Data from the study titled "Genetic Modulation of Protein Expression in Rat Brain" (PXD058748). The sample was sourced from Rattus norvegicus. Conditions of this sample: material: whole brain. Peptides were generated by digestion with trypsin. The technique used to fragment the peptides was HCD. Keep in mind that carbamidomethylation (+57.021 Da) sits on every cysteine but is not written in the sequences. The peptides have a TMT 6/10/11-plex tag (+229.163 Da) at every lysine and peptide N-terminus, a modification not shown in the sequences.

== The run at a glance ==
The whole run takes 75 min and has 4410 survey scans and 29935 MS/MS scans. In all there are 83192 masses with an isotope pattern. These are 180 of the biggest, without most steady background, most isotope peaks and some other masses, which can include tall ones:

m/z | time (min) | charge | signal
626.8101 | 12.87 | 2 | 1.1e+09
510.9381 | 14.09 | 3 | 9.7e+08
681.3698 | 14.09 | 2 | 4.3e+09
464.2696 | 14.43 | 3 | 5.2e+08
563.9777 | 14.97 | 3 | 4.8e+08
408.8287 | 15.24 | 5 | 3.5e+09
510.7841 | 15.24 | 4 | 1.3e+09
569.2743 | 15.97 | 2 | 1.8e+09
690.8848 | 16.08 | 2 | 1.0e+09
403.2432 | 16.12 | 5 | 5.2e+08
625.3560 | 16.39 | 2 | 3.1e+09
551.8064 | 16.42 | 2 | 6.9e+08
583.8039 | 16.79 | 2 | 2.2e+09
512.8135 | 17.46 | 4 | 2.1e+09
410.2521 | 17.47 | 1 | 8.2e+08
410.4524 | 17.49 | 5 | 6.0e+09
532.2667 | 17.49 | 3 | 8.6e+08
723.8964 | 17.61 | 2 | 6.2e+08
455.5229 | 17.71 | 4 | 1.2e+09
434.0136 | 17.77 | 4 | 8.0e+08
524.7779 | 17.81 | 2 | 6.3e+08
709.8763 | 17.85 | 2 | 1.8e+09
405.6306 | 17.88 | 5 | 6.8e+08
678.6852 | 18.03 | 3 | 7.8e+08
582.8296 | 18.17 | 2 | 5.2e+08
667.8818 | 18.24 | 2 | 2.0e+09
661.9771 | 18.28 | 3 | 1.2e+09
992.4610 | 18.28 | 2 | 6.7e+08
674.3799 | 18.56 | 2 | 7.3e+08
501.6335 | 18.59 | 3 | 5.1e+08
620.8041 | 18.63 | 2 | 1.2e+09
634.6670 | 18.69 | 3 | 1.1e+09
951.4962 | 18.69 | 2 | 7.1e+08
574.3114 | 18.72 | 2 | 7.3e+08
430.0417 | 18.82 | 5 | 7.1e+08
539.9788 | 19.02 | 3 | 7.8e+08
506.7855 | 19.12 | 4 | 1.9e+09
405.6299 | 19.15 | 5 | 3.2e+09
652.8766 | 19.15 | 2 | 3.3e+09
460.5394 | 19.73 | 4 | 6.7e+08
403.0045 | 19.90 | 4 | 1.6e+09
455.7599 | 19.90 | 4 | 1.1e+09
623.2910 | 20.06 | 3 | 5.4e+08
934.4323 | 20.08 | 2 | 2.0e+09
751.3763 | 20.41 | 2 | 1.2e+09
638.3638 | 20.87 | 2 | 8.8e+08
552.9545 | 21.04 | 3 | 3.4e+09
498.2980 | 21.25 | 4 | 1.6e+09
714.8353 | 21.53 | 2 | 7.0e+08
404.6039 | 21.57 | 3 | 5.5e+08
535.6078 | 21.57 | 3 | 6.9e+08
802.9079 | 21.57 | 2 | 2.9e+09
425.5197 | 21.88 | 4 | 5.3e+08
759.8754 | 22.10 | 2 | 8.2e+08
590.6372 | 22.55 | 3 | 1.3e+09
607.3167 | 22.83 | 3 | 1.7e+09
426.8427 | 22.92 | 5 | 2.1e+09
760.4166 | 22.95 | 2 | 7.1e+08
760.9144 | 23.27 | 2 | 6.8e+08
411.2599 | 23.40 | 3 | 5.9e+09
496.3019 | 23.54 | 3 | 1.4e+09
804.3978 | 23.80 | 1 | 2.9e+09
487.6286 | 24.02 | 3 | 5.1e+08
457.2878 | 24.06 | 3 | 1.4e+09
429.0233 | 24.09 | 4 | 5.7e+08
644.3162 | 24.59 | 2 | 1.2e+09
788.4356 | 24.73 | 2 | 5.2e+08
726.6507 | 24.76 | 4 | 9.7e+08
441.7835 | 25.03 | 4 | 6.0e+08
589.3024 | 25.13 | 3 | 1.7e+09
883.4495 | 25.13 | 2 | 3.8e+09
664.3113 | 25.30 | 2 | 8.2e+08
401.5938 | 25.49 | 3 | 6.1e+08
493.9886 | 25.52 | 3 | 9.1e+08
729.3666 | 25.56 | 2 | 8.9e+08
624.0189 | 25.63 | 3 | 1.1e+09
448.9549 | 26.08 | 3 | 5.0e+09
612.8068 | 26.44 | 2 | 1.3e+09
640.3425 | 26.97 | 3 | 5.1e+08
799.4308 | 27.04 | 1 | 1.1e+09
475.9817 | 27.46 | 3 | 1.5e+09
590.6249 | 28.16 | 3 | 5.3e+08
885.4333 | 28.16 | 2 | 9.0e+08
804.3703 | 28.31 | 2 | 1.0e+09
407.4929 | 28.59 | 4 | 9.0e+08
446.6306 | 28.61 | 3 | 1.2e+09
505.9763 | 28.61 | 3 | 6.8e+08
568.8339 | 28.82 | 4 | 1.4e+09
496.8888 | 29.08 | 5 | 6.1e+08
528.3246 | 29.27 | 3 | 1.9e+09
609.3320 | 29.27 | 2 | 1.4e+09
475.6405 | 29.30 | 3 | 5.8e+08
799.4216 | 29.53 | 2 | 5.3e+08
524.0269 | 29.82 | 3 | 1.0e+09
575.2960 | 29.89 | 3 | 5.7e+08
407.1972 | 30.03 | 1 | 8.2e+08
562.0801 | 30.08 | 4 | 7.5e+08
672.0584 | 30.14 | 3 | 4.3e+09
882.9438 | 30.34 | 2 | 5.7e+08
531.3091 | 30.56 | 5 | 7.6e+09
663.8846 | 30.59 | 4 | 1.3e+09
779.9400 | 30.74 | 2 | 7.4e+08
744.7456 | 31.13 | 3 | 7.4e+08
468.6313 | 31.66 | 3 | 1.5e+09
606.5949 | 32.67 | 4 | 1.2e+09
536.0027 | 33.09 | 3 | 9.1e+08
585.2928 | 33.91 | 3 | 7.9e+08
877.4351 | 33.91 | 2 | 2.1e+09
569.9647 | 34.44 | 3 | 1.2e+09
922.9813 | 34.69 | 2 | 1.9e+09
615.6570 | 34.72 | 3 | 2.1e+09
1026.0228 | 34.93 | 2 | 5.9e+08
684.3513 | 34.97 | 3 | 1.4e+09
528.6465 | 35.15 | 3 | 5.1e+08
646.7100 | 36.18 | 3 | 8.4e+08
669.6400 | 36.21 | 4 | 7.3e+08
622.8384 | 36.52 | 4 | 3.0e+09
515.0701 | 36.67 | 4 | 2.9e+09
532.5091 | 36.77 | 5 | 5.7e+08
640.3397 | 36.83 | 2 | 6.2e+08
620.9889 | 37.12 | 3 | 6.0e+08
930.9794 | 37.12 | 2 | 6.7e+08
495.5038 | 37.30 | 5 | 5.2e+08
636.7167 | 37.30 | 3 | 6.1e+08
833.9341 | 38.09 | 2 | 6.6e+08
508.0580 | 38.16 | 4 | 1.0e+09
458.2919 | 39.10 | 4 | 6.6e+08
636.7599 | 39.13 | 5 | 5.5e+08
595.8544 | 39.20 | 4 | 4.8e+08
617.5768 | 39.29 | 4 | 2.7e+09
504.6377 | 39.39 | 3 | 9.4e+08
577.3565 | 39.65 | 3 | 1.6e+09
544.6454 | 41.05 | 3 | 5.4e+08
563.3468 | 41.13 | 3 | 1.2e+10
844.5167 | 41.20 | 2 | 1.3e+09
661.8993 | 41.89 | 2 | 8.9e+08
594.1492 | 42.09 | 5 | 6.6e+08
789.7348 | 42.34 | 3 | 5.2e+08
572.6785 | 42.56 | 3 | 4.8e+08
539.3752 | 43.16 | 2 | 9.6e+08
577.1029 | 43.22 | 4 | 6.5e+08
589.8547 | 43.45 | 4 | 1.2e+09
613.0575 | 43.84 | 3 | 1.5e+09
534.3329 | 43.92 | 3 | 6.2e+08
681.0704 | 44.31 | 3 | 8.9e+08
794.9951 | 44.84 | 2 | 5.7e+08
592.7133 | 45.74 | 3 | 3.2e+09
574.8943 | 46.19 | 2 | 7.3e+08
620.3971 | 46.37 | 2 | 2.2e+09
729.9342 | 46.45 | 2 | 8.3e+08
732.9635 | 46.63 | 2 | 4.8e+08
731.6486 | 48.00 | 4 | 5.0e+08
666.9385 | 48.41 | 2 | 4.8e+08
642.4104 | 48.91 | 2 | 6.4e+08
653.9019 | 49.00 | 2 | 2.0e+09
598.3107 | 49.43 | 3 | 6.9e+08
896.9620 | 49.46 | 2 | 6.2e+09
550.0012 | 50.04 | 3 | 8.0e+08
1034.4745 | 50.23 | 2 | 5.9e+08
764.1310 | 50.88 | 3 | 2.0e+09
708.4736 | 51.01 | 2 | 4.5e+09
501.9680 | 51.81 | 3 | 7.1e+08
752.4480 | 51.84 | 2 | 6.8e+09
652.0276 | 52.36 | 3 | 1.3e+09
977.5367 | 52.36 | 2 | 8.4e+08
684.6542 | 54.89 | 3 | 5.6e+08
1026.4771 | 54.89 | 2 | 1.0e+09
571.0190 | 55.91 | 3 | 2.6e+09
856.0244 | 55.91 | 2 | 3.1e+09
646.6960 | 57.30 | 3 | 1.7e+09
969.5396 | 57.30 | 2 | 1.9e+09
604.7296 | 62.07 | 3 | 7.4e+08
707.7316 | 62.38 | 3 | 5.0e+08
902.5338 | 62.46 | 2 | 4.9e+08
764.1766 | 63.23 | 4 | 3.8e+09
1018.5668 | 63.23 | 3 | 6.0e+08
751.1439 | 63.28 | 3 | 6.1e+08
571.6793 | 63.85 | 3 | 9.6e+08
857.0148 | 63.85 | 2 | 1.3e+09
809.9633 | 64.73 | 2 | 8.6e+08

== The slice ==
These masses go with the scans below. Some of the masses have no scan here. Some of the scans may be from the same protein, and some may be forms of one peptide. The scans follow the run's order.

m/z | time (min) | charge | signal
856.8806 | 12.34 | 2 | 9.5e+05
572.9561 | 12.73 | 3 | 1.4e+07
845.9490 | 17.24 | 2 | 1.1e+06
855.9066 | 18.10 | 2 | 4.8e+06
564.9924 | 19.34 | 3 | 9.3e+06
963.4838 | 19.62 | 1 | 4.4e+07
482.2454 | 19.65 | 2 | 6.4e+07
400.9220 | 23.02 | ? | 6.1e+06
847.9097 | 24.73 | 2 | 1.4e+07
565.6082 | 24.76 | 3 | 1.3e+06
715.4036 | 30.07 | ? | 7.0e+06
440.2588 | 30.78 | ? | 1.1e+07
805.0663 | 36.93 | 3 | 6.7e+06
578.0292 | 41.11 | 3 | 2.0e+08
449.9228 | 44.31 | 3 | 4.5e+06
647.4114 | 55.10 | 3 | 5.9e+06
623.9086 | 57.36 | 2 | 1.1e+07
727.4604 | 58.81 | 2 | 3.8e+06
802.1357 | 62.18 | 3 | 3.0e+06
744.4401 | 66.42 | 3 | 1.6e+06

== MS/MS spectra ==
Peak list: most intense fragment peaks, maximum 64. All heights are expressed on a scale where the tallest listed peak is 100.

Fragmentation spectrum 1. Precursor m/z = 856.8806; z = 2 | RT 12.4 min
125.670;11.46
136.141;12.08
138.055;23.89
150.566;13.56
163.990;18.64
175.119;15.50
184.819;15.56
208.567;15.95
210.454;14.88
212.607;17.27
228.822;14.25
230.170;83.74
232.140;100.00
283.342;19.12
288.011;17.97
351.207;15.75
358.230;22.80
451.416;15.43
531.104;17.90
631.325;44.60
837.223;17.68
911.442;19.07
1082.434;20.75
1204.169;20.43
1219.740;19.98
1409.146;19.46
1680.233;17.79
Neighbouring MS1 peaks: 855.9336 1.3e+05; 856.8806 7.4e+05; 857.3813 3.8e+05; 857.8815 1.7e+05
ID: QTGDVTCNCTDGR
Confidence: 90%
What each peak is:
175.119  y(1)+
230.170  whole tag
232.140  y(2)+
358.230  b(1)+
631.325  b(4)+
1082.434  y(9)+

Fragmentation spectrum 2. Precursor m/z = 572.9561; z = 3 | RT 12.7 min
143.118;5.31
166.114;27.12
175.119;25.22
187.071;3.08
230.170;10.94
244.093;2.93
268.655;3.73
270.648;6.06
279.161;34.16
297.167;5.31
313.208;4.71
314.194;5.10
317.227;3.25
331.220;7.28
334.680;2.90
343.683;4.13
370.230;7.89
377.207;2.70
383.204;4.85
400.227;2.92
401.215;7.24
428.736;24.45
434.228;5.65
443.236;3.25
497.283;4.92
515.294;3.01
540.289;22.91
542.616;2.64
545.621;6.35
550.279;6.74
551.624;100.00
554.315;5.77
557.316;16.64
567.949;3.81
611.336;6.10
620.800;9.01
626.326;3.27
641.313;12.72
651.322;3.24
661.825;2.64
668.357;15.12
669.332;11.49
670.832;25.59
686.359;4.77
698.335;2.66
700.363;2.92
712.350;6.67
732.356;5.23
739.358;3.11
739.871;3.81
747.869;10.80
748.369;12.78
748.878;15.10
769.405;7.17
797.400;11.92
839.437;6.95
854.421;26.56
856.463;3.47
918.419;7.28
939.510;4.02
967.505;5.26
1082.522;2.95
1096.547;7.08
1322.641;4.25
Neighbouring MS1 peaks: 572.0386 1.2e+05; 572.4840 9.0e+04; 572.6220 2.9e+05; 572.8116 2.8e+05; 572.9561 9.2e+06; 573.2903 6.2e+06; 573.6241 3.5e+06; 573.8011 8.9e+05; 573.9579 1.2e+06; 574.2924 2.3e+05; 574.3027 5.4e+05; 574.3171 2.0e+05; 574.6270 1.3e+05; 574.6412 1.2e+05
ID: M[Oxidation]GPSGGEGIEPERR
Confidence: 99%
What each peak is:
166.114  y(2)++
175.119  y(1)+
187.071  int. GE
230.170  whole tag
244.093  int. GGE
270.648  y(4)-NH3++
279.161  y(4)++
313.208  y(2)-H2O+
314.194  y(2)-NH3+
331.220  y(2)+
334.680  y(5)-H2O++
343.683  y(5)++
370.230  b(2)-CH4SO+
377.207  b(1)+
383.204  int. PER
400.227  y(6)++
428.736  y(7)++
434.228  b(2)+
443.236  y(3)-NH3+
540.289  y(4)-NH3+
550.279  y(10)++
551.624  precursor-CH4SO+++
554.315  b(4)-CH4SO+
557.316  y(4)+
611.336  b(5)-CH4SO+
661.825  y(13)-H2O++
668.357  b(6)-CH4SO+
669.332  y(5)-NH3+
670.832  y(13)++
686.359  y(5)+
732.356  b(6)+
797.400  b(7)-CH4SO+
839.437  y(7)-NH3+
854.421  b(8)-CH4SO+
856.463  y(7)+
918.419  b(8)+
967.505  y(8)-H2O+
1082.522  y(10)-NH3+
1096.547  b(10)-CH4SO+
1322.641  y(13)-H2O+

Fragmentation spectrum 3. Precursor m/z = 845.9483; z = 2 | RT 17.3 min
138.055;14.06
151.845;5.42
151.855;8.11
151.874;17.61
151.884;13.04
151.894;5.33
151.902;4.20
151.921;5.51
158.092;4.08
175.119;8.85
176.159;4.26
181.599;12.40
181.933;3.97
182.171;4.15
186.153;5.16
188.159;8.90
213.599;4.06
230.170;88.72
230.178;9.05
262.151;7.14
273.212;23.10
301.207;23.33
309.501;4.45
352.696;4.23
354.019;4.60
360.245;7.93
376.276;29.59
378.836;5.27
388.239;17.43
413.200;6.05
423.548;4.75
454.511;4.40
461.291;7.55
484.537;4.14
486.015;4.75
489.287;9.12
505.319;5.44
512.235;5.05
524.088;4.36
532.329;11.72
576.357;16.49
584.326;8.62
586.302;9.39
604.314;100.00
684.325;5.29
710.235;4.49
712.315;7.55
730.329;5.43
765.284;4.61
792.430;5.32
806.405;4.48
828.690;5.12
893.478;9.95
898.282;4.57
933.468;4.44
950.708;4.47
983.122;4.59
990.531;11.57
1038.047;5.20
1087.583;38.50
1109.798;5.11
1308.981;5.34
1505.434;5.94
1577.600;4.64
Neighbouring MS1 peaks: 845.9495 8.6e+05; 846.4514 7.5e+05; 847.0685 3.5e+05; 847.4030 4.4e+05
ID: ASTDPPTSEAEK
Confidence: 99%
What each peak is:
230.170  whole tag
273.212  a(1)+
301.207  b(1)+
360.245  a(2)+
376.276  y(1)+
388.239  b(2)+
461.291  a(3)+
489.287  b(3)+
505.319  y(2)+
512.235  int. PPTSE
576.357  y(3)+
586.302  b(4)-H2O+
604.314  b(4)+
792.430  y(5)+
893.478  y(6)+
990.531  y(7)+
1087.583  y(8)+

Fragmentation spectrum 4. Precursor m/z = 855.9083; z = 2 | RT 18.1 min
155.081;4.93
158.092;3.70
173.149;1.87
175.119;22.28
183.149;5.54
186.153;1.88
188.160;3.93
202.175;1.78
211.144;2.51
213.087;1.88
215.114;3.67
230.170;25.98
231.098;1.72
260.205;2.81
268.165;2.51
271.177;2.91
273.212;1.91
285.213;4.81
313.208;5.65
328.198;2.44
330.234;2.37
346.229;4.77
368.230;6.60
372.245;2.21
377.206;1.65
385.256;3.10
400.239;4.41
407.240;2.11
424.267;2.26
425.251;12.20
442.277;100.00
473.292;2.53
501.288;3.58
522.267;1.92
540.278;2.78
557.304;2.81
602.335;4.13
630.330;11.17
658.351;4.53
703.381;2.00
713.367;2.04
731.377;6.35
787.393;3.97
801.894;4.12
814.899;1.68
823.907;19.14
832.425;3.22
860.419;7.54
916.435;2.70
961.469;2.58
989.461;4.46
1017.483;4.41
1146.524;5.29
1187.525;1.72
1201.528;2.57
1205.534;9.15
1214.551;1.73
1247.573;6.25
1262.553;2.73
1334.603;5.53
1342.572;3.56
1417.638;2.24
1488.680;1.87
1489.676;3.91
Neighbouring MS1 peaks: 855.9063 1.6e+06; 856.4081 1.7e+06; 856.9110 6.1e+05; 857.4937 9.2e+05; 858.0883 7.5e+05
ID: M[Oxidation]STETEETDGPLR
Confidence: 99%
What each peak is:
155.081  int. GP
158.092  y(1)-NH3+
175.119  y(1)+
183.149  int. PL-CO
211.144  int. PL
213.087  int. TE-H2O
230.170  whole tag
231.098  int. TE
268.165  int. GPL
271.177  y(2)-NH3+
368.230  y(3)-NH3+
377.206  b(1)+
385.256  y(3)+
400.239  b(2)-CH4SO+
424.267  y(4)-H2O+
425.251  y(4)-NH3+
442.277  y(4)+
501.288  b(3)-CH4SO+
540.278  y(5)-NH3+
557.304  y(5)+
630.330  b(4)-CH4SO+
658.351  y(6)+
731.377  b(5)-CH4SO+
787.393  y(7)+
823.907  precursor-CH4SO++
860.419  b(6)-CH4SO+
916.435  y(8)+
989.461  b(7)-CH4SO+
1017.483  y(9)+
1146.524  y(10)+
1205.534  b(9)-CH4SO+
1247.573  y(11)+
1262.553  b(10)-CH4SO+
1334.603  y(12)+

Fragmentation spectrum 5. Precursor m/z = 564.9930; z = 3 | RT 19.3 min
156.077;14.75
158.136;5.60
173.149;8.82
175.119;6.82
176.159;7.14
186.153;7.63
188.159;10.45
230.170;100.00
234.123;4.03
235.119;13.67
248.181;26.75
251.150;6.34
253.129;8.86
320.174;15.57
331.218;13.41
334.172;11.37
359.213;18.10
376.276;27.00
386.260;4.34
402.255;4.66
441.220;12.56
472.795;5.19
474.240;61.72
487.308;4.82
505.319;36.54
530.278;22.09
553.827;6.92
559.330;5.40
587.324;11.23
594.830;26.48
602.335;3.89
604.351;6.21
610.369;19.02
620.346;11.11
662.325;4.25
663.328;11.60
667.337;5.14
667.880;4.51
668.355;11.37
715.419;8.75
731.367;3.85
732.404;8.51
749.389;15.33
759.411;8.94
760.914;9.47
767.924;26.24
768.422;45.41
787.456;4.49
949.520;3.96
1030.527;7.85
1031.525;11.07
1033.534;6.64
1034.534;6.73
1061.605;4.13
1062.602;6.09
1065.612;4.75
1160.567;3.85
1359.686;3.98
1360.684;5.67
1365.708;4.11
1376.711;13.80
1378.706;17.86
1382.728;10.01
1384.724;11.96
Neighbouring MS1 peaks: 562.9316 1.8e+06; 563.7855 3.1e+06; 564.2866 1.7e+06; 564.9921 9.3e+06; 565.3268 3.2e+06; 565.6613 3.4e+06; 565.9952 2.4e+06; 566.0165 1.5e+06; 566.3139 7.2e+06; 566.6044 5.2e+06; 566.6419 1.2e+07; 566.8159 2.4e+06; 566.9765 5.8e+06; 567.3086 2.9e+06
ID: EDIKEDEK
Confidence: 99%
What each peak is:
230.170  whole tag
331.218  a(1)+
359.213  b(1)+
376.276  y(1)+
472.795  b(4)++
474.240  b(2)+
487.308  y(2)-H2O+
505.319  y(2)+
553.827  y(5)++
559.330  a(3)+
587.324  b(3)+
594.830  b(6)++
602.335  y(3)-H2O+
610.369  y(6)++
620.346  y(3)+
667.880  y(7)++
715.419  int. DIKE
749.389  y(4)+

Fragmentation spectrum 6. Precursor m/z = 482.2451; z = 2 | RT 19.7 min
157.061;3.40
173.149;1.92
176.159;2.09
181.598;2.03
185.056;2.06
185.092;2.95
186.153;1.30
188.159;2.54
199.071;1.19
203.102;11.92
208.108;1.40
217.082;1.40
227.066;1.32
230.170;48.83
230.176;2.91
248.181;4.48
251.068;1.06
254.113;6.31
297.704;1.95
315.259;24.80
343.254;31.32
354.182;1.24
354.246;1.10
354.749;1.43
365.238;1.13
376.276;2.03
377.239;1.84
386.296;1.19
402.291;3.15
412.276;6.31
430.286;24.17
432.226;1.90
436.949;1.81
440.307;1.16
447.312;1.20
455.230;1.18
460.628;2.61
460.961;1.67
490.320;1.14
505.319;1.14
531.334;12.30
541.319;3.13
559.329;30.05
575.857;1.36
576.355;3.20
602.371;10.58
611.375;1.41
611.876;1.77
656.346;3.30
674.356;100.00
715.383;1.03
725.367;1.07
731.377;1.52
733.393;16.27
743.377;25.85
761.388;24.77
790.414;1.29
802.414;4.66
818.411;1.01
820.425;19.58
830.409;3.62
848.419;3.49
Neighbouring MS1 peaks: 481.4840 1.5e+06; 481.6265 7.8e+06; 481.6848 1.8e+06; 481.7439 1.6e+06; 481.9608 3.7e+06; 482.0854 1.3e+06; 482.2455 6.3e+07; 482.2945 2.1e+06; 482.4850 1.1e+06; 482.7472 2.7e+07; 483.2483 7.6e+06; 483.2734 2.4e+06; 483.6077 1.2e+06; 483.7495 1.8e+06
ID: ISEDSSP
Confidence: 98%
What each peak is:
185.092  y(2)-H2O+
199.071  int. SE-H2O
203.102  y(2)+
217.082  int. SE
230.170  whole tag
315.259  a(1)+
343.254  b(1)+
402.291  a(2)+
412.276  b(2)-H2O+
430.286  b(2)+
531.334  a(3)+
541.319  b(3)-H2O+
559.329  b(3)+
656.346  b(4)-H2O+
674.356  b(4)+
733.393  a(5)+
743.377  b(5)-H2O+
761.388  b(5)+
820.425  a(6)+
830.409  b(6)-H2O+
848.419  b(6)+

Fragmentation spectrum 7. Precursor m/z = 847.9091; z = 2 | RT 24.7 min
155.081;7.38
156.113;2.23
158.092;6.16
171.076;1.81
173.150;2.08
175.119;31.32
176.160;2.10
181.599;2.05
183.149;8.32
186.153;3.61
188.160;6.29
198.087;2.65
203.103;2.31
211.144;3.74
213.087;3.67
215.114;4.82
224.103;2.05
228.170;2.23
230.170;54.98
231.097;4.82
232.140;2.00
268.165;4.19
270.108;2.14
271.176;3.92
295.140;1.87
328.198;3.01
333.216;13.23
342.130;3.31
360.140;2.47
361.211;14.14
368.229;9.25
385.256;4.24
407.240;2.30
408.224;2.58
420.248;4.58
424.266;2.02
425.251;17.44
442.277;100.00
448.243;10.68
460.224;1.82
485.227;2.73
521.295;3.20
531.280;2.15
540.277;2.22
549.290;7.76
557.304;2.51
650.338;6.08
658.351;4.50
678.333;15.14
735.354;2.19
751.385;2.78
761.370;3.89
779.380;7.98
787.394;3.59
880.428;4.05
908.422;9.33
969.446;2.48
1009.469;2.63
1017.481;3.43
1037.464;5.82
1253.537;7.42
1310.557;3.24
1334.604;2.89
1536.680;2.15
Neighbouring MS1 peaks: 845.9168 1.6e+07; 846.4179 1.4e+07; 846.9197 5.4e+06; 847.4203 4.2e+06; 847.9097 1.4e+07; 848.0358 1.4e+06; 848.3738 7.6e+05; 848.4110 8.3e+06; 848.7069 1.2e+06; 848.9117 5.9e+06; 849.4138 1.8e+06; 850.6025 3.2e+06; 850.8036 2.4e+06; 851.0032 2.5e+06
Against scan 4, this peptide measures about 16.00 Da lighter. Shared peaks include that scan's y(1)+, y(3)+, y(4)+, y(5)+, y(6)+, y(7)+, y(9)+ and y(12)+. Shifted by that mass: scan 4's b(1)+ to 361.211.
ID: MSTETEETDGPLR
Confidence: 99%
What each peak is:
155.081  int. GP
158.092  y(1)-NH3+
175.119  y(1)+
183.149  int. PL-CO
203.103  int. TE-CO
211.144  int. PL
213.087  int. TE-H2O
230.170  whole tag
231.097  int. TE
268.165  int. GPL
270.108  int. DGP
271.176  y(2)-NH3+
333.216  a(1)+
342.130  int. ETE-H2O
360.140  int. ETE
361.211  b(1)+
368.229  y(3)-NH3+
385.256  y(3)+
420.248  a(2)+
424.266  y(4)-H2O+
425.251  y(4)-NH3+
442.277  y(4)+
448.243  b(2)+
521.295  a(3)+
531.280  b(3)-H2O+
540.277  y(5)-NH3+
549.290  b(3)+
557.304  y(5)+
650.338  a(4)+
658.351  y(6)+
678.333  b(4)+
751.385  a(5)+
761.370  b(5)-H2O+
779.380  b(5)+
787.394  y(7)+
880.428  a(6)+
908.422  b(6)+
1009.469  a(7)+
1017.481  y(9)+
1037.464  b(7)+
1253.537  b(9)+
1310.557  b(10)+
1334.604  y(12)+

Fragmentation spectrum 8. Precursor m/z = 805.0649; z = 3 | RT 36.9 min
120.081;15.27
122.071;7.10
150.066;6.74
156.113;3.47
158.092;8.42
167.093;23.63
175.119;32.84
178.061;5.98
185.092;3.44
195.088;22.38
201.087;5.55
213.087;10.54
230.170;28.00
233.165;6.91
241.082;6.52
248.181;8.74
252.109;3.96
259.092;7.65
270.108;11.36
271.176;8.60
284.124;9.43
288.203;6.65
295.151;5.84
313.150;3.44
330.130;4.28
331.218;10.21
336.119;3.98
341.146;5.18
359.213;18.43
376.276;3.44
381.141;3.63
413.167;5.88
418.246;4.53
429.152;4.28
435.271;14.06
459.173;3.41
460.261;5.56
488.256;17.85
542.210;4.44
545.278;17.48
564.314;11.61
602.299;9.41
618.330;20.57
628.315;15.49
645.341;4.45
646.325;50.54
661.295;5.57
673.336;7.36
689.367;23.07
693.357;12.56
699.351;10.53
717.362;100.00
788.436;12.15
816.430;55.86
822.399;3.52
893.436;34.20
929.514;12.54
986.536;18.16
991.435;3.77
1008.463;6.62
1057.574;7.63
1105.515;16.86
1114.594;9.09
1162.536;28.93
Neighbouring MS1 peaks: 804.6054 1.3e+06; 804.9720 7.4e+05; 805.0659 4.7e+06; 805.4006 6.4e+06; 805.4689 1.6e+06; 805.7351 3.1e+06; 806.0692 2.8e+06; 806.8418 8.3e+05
ID: EEGTAVLGAGHGPDAEEEFLR
Confidence: 99%
What each peak is:
120.081  imm F
158.092  y(1)-NH3+
167.093  int. GH-CO
175.119  y(1)+
185.092  int. PD-CO
195.088  int. GH
201.087  int. AE
213.087  int. PD
230.170  whole tag
241.082  int. EE-H2O
252.109  int. GHG
259.092  int. EE
270.108  int. GPD
271.176  y(2)-NH3+
284.124  int. PDA
288.203  y(2)+
330.130  int. AEE
331.218  a(1)+
341.146  int. GPDA
359.213  b(1)+
413.167  int. PDAE
418.246  y(3)-NH3+
435.271  y(3)+
459.173  int. AEEE
460.261  a(2)+
488.256  b(2)+
542.210  int. PDAEE
545.278  b(3)+
564.314  y(4)+
618.330  a(4)+
628.315  b(4)-H2O+
646.325  b(4)+
689.367  a(5)+
693.357  y(5)+
699.351  b(5)-H2O+
717.362  b(5)+
788.436  a(6)+
816.430  b(6)+
822.399  y(6)+
893.436  y(7)+
929.514  b(7)+
986.536  b(8)+
991.435  y(8)-NH3+
1008.463  y(8)+
1057.574  b(9)+
1105.515  y(9)+
1114.594  b(10)+
1162.536  y(10)+

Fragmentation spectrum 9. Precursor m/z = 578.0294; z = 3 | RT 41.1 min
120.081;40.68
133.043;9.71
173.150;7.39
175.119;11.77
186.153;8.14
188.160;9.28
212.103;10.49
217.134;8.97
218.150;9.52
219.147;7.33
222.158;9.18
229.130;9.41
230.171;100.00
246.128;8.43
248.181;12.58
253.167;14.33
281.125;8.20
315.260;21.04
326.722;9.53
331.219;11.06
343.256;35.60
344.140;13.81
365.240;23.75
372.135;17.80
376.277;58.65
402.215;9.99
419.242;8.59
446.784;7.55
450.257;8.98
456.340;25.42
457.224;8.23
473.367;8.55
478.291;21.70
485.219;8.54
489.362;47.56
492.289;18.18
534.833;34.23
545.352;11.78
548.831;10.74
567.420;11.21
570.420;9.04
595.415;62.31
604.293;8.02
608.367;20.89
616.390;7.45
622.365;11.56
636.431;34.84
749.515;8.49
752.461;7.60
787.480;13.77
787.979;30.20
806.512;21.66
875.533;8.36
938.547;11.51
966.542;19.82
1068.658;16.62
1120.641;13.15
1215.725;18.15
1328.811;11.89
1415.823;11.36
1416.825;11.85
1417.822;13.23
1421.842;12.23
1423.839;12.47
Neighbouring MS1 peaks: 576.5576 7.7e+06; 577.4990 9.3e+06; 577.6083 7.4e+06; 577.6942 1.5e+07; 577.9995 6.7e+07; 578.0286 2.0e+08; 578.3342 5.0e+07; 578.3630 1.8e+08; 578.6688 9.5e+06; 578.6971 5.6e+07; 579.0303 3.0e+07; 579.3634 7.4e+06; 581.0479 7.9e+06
ID: ILRPGGCLFLK
Confidence: 99%
What each peak is:
120.081  imm F
133.043  imm C(cam)
212.103  int. PGG
230.171  whole tag
315.260  a(1)+
343.256  b(1)+
372.135  int. PGGC
376.277  y(1)+
456.340  b(2)+
485.219  int. PGGCL
489.362  y(2)+
492.289  b(7)++
548.831  b(8)++
595.415  b(3)-NH3+
622.365  b(9)++
636.431  y(3)+
749.515  y(4)+
806.512  b(6)-NH3+
966.542  b(7)-NH3+
1120.641  y(8)+

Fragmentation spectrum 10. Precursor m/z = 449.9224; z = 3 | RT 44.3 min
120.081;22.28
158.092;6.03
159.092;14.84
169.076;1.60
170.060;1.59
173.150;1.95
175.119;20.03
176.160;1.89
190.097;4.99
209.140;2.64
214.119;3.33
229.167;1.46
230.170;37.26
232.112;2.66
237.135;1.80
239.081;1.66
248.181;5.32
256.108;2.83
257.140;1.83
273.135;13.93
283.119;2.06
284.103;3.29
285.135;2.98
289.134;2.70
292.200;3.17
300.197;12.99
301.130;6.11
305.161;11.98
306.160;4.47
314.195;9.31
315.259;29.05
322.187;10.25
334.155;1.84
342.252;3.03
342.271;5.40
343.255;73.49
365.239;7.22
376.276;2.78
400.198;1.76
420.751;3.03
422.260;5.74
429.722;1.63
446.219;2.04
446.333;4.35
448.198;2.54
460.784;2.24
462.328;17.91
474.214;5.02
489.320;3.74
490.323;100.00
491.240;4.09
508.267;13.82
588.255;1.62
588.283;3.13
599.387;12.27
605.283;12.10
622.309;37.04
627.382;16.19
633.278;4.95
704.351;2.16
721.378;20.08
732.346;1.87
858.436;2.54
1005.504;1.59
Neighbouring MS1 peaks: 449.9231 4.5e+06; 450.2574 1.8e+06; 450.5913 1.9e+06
ID: IFHVNWFR
Confidence: 99%
What each peak is:
120.081  imm F
158.092  y(1)-NH3+
159.092  imm W
175.119  y(1)+
209.140  int. HV-CO
214.119  int. VN
230.170  whole tag
237.135  int. HV
257.140  int. FH-CO
273.135  int. NW-CO
285.135  int. FH
301.130  int. NW
305.161  y(2)-NH3+
306.160  int. WF-CO
314.195  b(3)++
315.259  a(1)+
322.187  y(2)+
334.155  int. WF
343.255  b(1)+
400.198  int. VNW
420.751  b(5)++
429.722  y(6)++
448.198  int. NWF
462.328  a(2)+
490.323  b(2)+
491.240  y(3)-NH3+
508.267  y(3)+
599.387  a(3)+
605.283  y(4)-NH3+
622.309  y(4)+
627.382  b(3)+
704.351  y(5)-NH3+
721.378  y(5)+
858.436  y(6)+
1005.504  y(7)+

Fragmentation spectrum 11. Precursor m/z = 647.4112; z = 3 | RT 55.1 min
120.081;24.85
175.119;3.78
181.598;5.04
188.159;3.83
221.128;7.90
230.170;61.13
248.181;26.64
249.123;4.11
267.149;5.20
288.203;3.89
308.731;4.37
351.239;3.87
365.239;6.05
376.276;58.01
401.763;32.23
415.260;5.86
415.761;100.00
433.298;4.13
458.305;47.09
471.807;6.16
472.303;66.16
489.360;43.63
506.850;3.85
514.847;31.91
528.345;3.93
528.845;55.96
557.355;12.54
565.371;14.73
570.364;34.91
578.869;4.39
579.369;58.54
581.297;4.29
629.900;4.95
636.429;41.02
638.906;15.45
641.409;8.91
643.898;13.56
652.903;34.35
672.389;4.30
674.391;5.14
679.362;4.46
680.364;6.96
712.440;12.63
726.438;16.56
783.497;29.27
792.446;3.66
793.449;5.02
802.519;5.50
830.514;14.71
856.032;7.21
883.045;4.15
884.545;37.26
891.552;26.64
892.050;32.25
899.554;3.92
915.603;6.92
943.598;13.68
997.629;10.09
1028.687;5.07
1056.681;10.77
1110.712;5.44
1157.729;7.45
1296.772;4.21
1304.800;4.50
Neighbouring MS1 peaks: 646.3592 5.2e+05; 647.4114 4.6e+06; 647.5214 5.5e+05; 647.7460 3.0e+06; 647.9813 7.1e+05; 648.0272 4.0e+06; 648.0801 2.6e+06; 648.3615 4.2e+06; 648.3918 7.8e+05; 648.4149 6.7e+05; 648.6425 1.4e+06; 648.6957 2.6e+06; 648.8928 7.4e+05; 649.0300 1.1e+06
ID: GKGELLTFFLK
Confidence: 99%
What each peak is:
120.081  imm F
221.128  int. TF-CO
230.170  whole tag
249.123  int. TF
351.239  b(3)++
376.276  y(1)+
415.761  b(4)++
472.303  b(5)++
489.360  y(2)+
528.845  b(6)++
570.364  b(7)-H2O++
579.369  b(7)++
636.429  y(3)+
641.409  precursor-H2O+++
643.898  b(8)-H2O++
652.903  b(8)++
726.438  b(9)++
783.497  y(4)+
802.519  a(4)+
830.514  b(4)+
884.545  y(5)+
915.603  a(5)+
943.598  b(5)+
997.629  y(6)+
1028.687  a(6)+
1056.681  b(6)+
1110.712  y(7)+
1157.729  b(7)+
1296.772  y(9)+
1304.800  b(8)+

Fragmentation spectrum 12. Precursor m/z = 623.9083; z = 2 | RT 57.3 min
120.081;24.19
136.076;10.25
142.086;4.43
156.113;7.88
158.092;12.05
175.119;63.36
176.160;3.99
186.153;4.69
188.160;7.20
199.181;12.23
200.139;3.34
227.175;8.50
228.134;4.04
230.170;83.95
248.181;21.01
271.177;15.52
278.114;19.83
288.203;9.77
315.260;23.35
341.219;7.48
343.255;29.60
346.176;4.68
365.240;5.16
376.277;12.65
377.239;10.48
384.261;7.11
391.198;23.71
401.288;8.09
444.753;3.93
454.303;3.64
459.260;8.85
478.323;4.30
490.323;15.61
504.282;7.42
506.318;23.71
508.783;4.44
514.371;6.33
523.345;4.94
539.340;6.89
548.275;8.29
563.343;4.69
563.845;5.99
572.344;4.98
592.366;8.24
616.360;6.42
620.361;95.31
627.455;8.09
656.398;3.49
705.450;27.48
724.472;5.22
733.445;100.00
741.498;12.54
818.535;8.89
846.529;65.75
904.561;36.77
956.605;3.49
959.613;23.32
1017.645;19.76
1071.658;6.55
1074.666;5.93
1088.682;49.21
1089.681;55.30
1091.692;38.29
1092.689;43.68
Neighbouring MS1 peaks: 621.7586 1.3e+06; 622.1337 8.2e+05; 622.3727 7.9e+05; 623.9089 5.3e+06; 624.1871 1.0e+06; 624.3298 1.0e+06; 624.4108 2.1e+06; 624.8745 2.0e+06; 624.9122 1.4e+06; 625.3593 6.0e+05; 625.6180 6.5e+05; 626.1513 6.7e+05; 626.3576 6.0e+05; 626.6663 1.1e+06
ID: LYNLLLLR
Confidence: 99%
What each peak is:
136.076  imm Y
158.092  y(1)-NH3+
175.119  y(1)+
199.181  int. LL-CO
200.139  int. NL-CO
227.175  int. LL
228.134  int. NL
230.170  whole tag
271.177  y(2)-NH3+
278.114  int. YN
288.203  y(2)+
315.260  a(1)+
341.219  int. NLL
343.255  b(1)+
384.261  y(3)-NH3+
391.198  int. YNL
401.288  y(3)+
454.303  int. NLLL
478.323  a(2)+
504.282  int. YNLL
506.318  b(2)+
514.371  y(4)+
592.366  a(3)+
620.361  b(3)+
627.455  y(5)+
705.450  a(4)+
724.472  y(6)-NH3+
733.445  b(4)+
741.498  y(6)+
818.535  a(5)+
846.529  b(5)+
904.561  y(7)+
959.613  b(6)+

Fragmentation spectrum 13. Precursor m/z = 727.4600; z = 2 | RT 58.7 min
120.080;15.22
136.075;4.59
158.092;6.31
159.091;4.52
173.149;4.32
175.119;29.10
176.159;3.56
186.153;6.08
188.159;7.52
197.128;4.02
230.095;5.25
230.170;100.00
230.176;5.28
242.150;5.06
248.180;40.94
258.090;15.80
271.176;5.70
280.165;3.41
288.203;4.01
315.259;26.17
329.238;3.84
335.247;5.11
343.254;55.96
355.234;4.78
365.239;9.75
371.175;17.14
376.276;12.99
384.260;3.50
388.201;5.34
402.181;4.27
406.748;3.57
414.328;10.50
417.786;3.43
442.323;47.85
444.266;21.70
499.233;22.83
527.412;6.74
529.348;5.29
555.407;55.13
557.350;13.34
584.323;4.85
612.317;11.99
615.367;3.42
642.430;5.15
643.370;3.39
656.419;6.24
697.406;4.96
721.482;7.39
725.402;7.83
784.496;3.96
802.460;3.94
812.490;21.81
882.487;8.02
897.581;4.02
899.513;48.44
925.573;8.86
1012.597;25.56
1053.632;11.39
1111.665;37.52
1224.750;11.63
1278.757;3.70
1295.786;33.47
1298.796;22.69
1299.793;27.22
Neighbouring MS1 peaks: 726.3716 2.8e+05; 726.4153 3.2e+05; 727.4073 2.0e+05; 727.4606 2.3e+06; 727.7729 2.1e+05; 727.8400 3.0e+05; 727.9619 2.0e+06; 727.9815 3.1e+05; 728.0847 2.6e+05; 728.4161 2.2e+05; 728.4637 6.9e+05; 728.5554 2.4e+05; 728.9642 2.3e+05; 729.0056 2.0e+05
ID: LVLPCLQLLR
Confidence: 99%
What each peak is:
158.092  y(1)-NH3+
175.119  y(1)+
230.095  int. PC-CO
230.170  whole tag
242.150  int. LQ
258.090  int. PC
271.176  y(2)-NH3+
288.203  y(2)+
315.259  a(1)+
343.254  b(1)+
355.234  int. LQL
371.175  int. LPC
384.260  y(3)-NH3+
402.181  int. CLQ
414.328  a(2)+
442.323  b(2)+
499.233  int. PCLQ
527.412  a(3)+
529.348  y(4)+
555.407  b(3)+
612.317  int. PCLQL
642.430  y(5)+
725.402  int. PCLQLL
784.496  a(5)+
802.460  y(6)+
812.490  b(5)+
882.487  y(7)-NH3+
897.581  a(6)+
899.513  y(7)+
925.573  b(6)+
1012.597  y(8)+
1053.632  b(7)+
1111.665  y(9)+

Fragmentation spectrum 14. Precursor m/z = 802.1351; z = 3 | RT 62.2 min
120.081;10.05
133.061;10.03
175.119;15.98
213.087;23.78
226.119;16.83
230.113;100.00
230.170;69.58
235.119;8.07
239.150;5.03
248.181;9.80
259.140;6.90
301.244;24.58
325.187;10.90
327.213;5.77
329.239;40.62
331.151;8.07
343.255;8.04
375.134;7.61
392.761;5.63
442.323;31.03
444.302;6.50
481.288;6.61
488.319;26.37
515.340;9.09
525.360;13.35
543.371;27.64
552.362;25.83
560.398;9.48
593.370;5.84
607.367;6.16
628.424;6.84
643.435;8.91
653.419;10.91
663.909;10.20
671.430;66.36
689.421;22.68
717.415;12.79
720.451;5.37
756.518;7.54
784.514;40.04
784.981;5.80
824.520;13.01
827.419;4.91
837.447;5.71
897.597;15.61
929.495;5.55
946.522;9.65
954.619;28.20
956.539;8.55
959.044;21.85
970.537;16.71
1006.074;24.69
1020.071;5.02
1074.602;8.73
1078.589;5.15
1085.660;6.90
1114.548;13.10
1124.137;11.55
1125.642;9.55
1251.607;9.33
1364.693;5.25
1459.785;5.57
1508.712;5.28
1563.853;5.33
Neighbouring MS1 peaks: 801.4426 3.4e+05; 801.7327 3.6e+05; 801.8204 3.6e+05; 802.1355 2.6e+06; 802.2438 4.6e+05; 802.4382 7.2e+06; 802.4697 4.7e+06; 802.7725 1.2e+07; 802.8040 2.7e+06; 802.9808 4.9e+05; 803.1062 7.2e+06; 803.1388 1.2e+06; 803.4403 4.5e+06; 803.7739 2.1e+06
ID: LTALGRPQFLLQFSDVLTR
Confidence: 99%
What each peak is:
120.081  imm F
175.119  y(1)+
230.170  whole tag
259.140  y(2)-NH3+
343.255  b(1)+
444.302  b(2)+
488.319  y(4)+
515.340  b(3)+
607.367  b(9)++
628.424  b(4)+
663.909  b(10)++
720.451  b(11)++
824.520  b(6)-NH3+
837.447  y(7)+
959.044  b(15)++
1078.589  y(9)+
1563.853  y(13)+

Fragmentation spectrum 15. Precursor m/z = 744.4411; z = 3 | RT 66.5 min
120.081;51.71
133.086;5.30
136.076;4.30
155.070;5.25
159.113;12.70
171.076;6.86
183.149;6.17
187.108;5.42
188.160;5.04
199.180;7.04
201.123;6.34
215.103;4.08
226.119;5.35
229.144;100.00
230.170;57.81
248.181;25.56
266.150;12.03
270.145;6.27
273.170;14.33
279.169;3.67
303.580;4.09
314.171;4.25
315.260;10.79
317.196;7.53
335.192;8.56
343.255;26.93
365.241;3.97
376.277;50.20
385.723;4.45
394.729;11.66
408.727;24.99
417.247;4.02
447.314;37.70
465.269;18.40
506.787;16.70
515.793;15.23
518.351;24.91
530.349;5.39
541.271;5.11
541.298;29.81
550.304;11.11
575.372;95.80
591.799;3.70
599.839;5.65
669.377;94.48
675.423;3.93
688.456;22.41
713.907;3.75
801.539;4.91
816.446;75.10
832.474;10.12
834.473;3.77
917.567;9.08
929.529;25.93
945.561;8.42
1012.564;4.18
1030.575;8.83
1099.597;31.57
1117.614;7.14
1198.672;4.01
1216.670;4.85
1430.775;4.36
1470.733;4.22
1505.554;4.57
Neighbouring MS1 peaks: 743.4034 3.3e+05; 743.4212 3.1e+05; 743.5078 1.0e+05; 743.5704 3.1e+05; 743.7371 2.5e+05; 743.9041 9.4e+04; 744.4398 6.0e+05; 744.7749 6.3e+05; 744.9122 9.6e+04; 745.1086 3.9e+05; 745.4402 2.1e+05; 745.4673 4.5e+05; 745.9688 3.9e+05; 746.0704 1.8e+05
ID: LPNDFLTSVVDLIGAAK
Confidence: 99%
What each peak is:
120.081  imm F
159.113  int. SV-CO
187.108  int. SV
215.103  int. VD
230.170  whole tag
314.171  int. VVD
315.260  a(1)+
343.255  b(1)+
376.277  y(1)+
447.314  y(2)+
518.351  y(3)+
575.372  y(4)+
669.377  b(4)+
688.456  y(5)+
801.539  y(6)+
816.446  b(5)+
929.529  b(6)+
1012.564  b(7)-H2O+
1030.575  b(7)+
1099.597  b(8)-H2O+
1117.614  b(8)+
1198.672  b(9)-H2O+
1216.670  b(9)+
1430.775  b(11)+

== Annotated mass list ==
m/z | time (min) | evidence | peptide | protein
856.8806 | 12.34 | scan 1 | QTGDVTCNCTDGR | Lrp1
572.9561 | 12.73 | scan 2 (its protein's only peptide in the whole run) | M[Oxidation]GPSGGEGIEPERR | Lasp1 (rests on one peptide)
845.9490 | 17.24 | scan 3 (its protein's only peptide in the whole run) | ASTDPPTSEAEK | Stox2 (rests on one peptide)
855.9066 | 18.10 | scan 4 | M[Oxidation]STETEETDGPLR | Usp15
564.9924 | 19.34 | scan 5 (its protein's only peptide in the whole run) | EDIKEDEK | C5 (rests on one peptide)
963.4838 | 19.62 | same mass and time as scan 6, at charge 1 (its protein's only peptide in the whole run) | ISEDSSP | Ptgr2 (rests on one peptide)
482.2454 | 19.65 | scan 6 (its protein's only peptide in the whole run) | ISEDSSP | Ptgr2 (rests on one peptide)
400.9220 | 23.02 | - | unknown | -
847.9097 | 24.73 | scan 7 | MSTETEETDGPLR | Usp15
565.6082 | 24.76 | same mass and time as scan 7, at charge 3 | MSTETEETDGPLR | Usp15
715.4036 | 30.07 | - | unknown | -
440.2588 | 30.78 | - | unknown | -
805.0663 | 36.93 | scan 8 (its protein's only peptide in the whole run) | EEGTAVLGAGHGPDAEEEFLR | Fam98c (rests on one peptide)
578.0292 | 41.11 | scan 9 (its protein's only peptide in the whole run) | ILRPGGCLFLK | Ciapin1 (rests on one peptide)
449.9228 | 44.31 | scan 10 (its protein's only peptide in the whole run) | IFHVNWFR | Pck2 (rests on one peptide)
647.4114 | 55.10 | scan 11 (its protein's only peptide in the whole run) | GKGELLTFFLK | Adcy3 (rests on one peptide)
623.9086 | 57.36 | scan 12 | LYNLLLLR | Usp15
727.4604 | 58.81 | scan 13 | LVLPCLQLLR | Agtpbp1
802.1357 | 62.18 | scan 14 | LTALGRPQFLLQFSDVLTR | Prodh
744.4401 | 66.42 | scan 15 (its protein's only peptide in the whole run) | LPNDFLTSVVDLIGAAK | Cnksr2 (rests on one peptide)

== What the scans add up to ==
- Scans 4, 7 and 12: 2 peptides of Ubiquitin carboxyl-terminal hydrolase 15 (Usp15, Q9R085). These scans cover residues 577-584 and 591-603 of its 952 residues.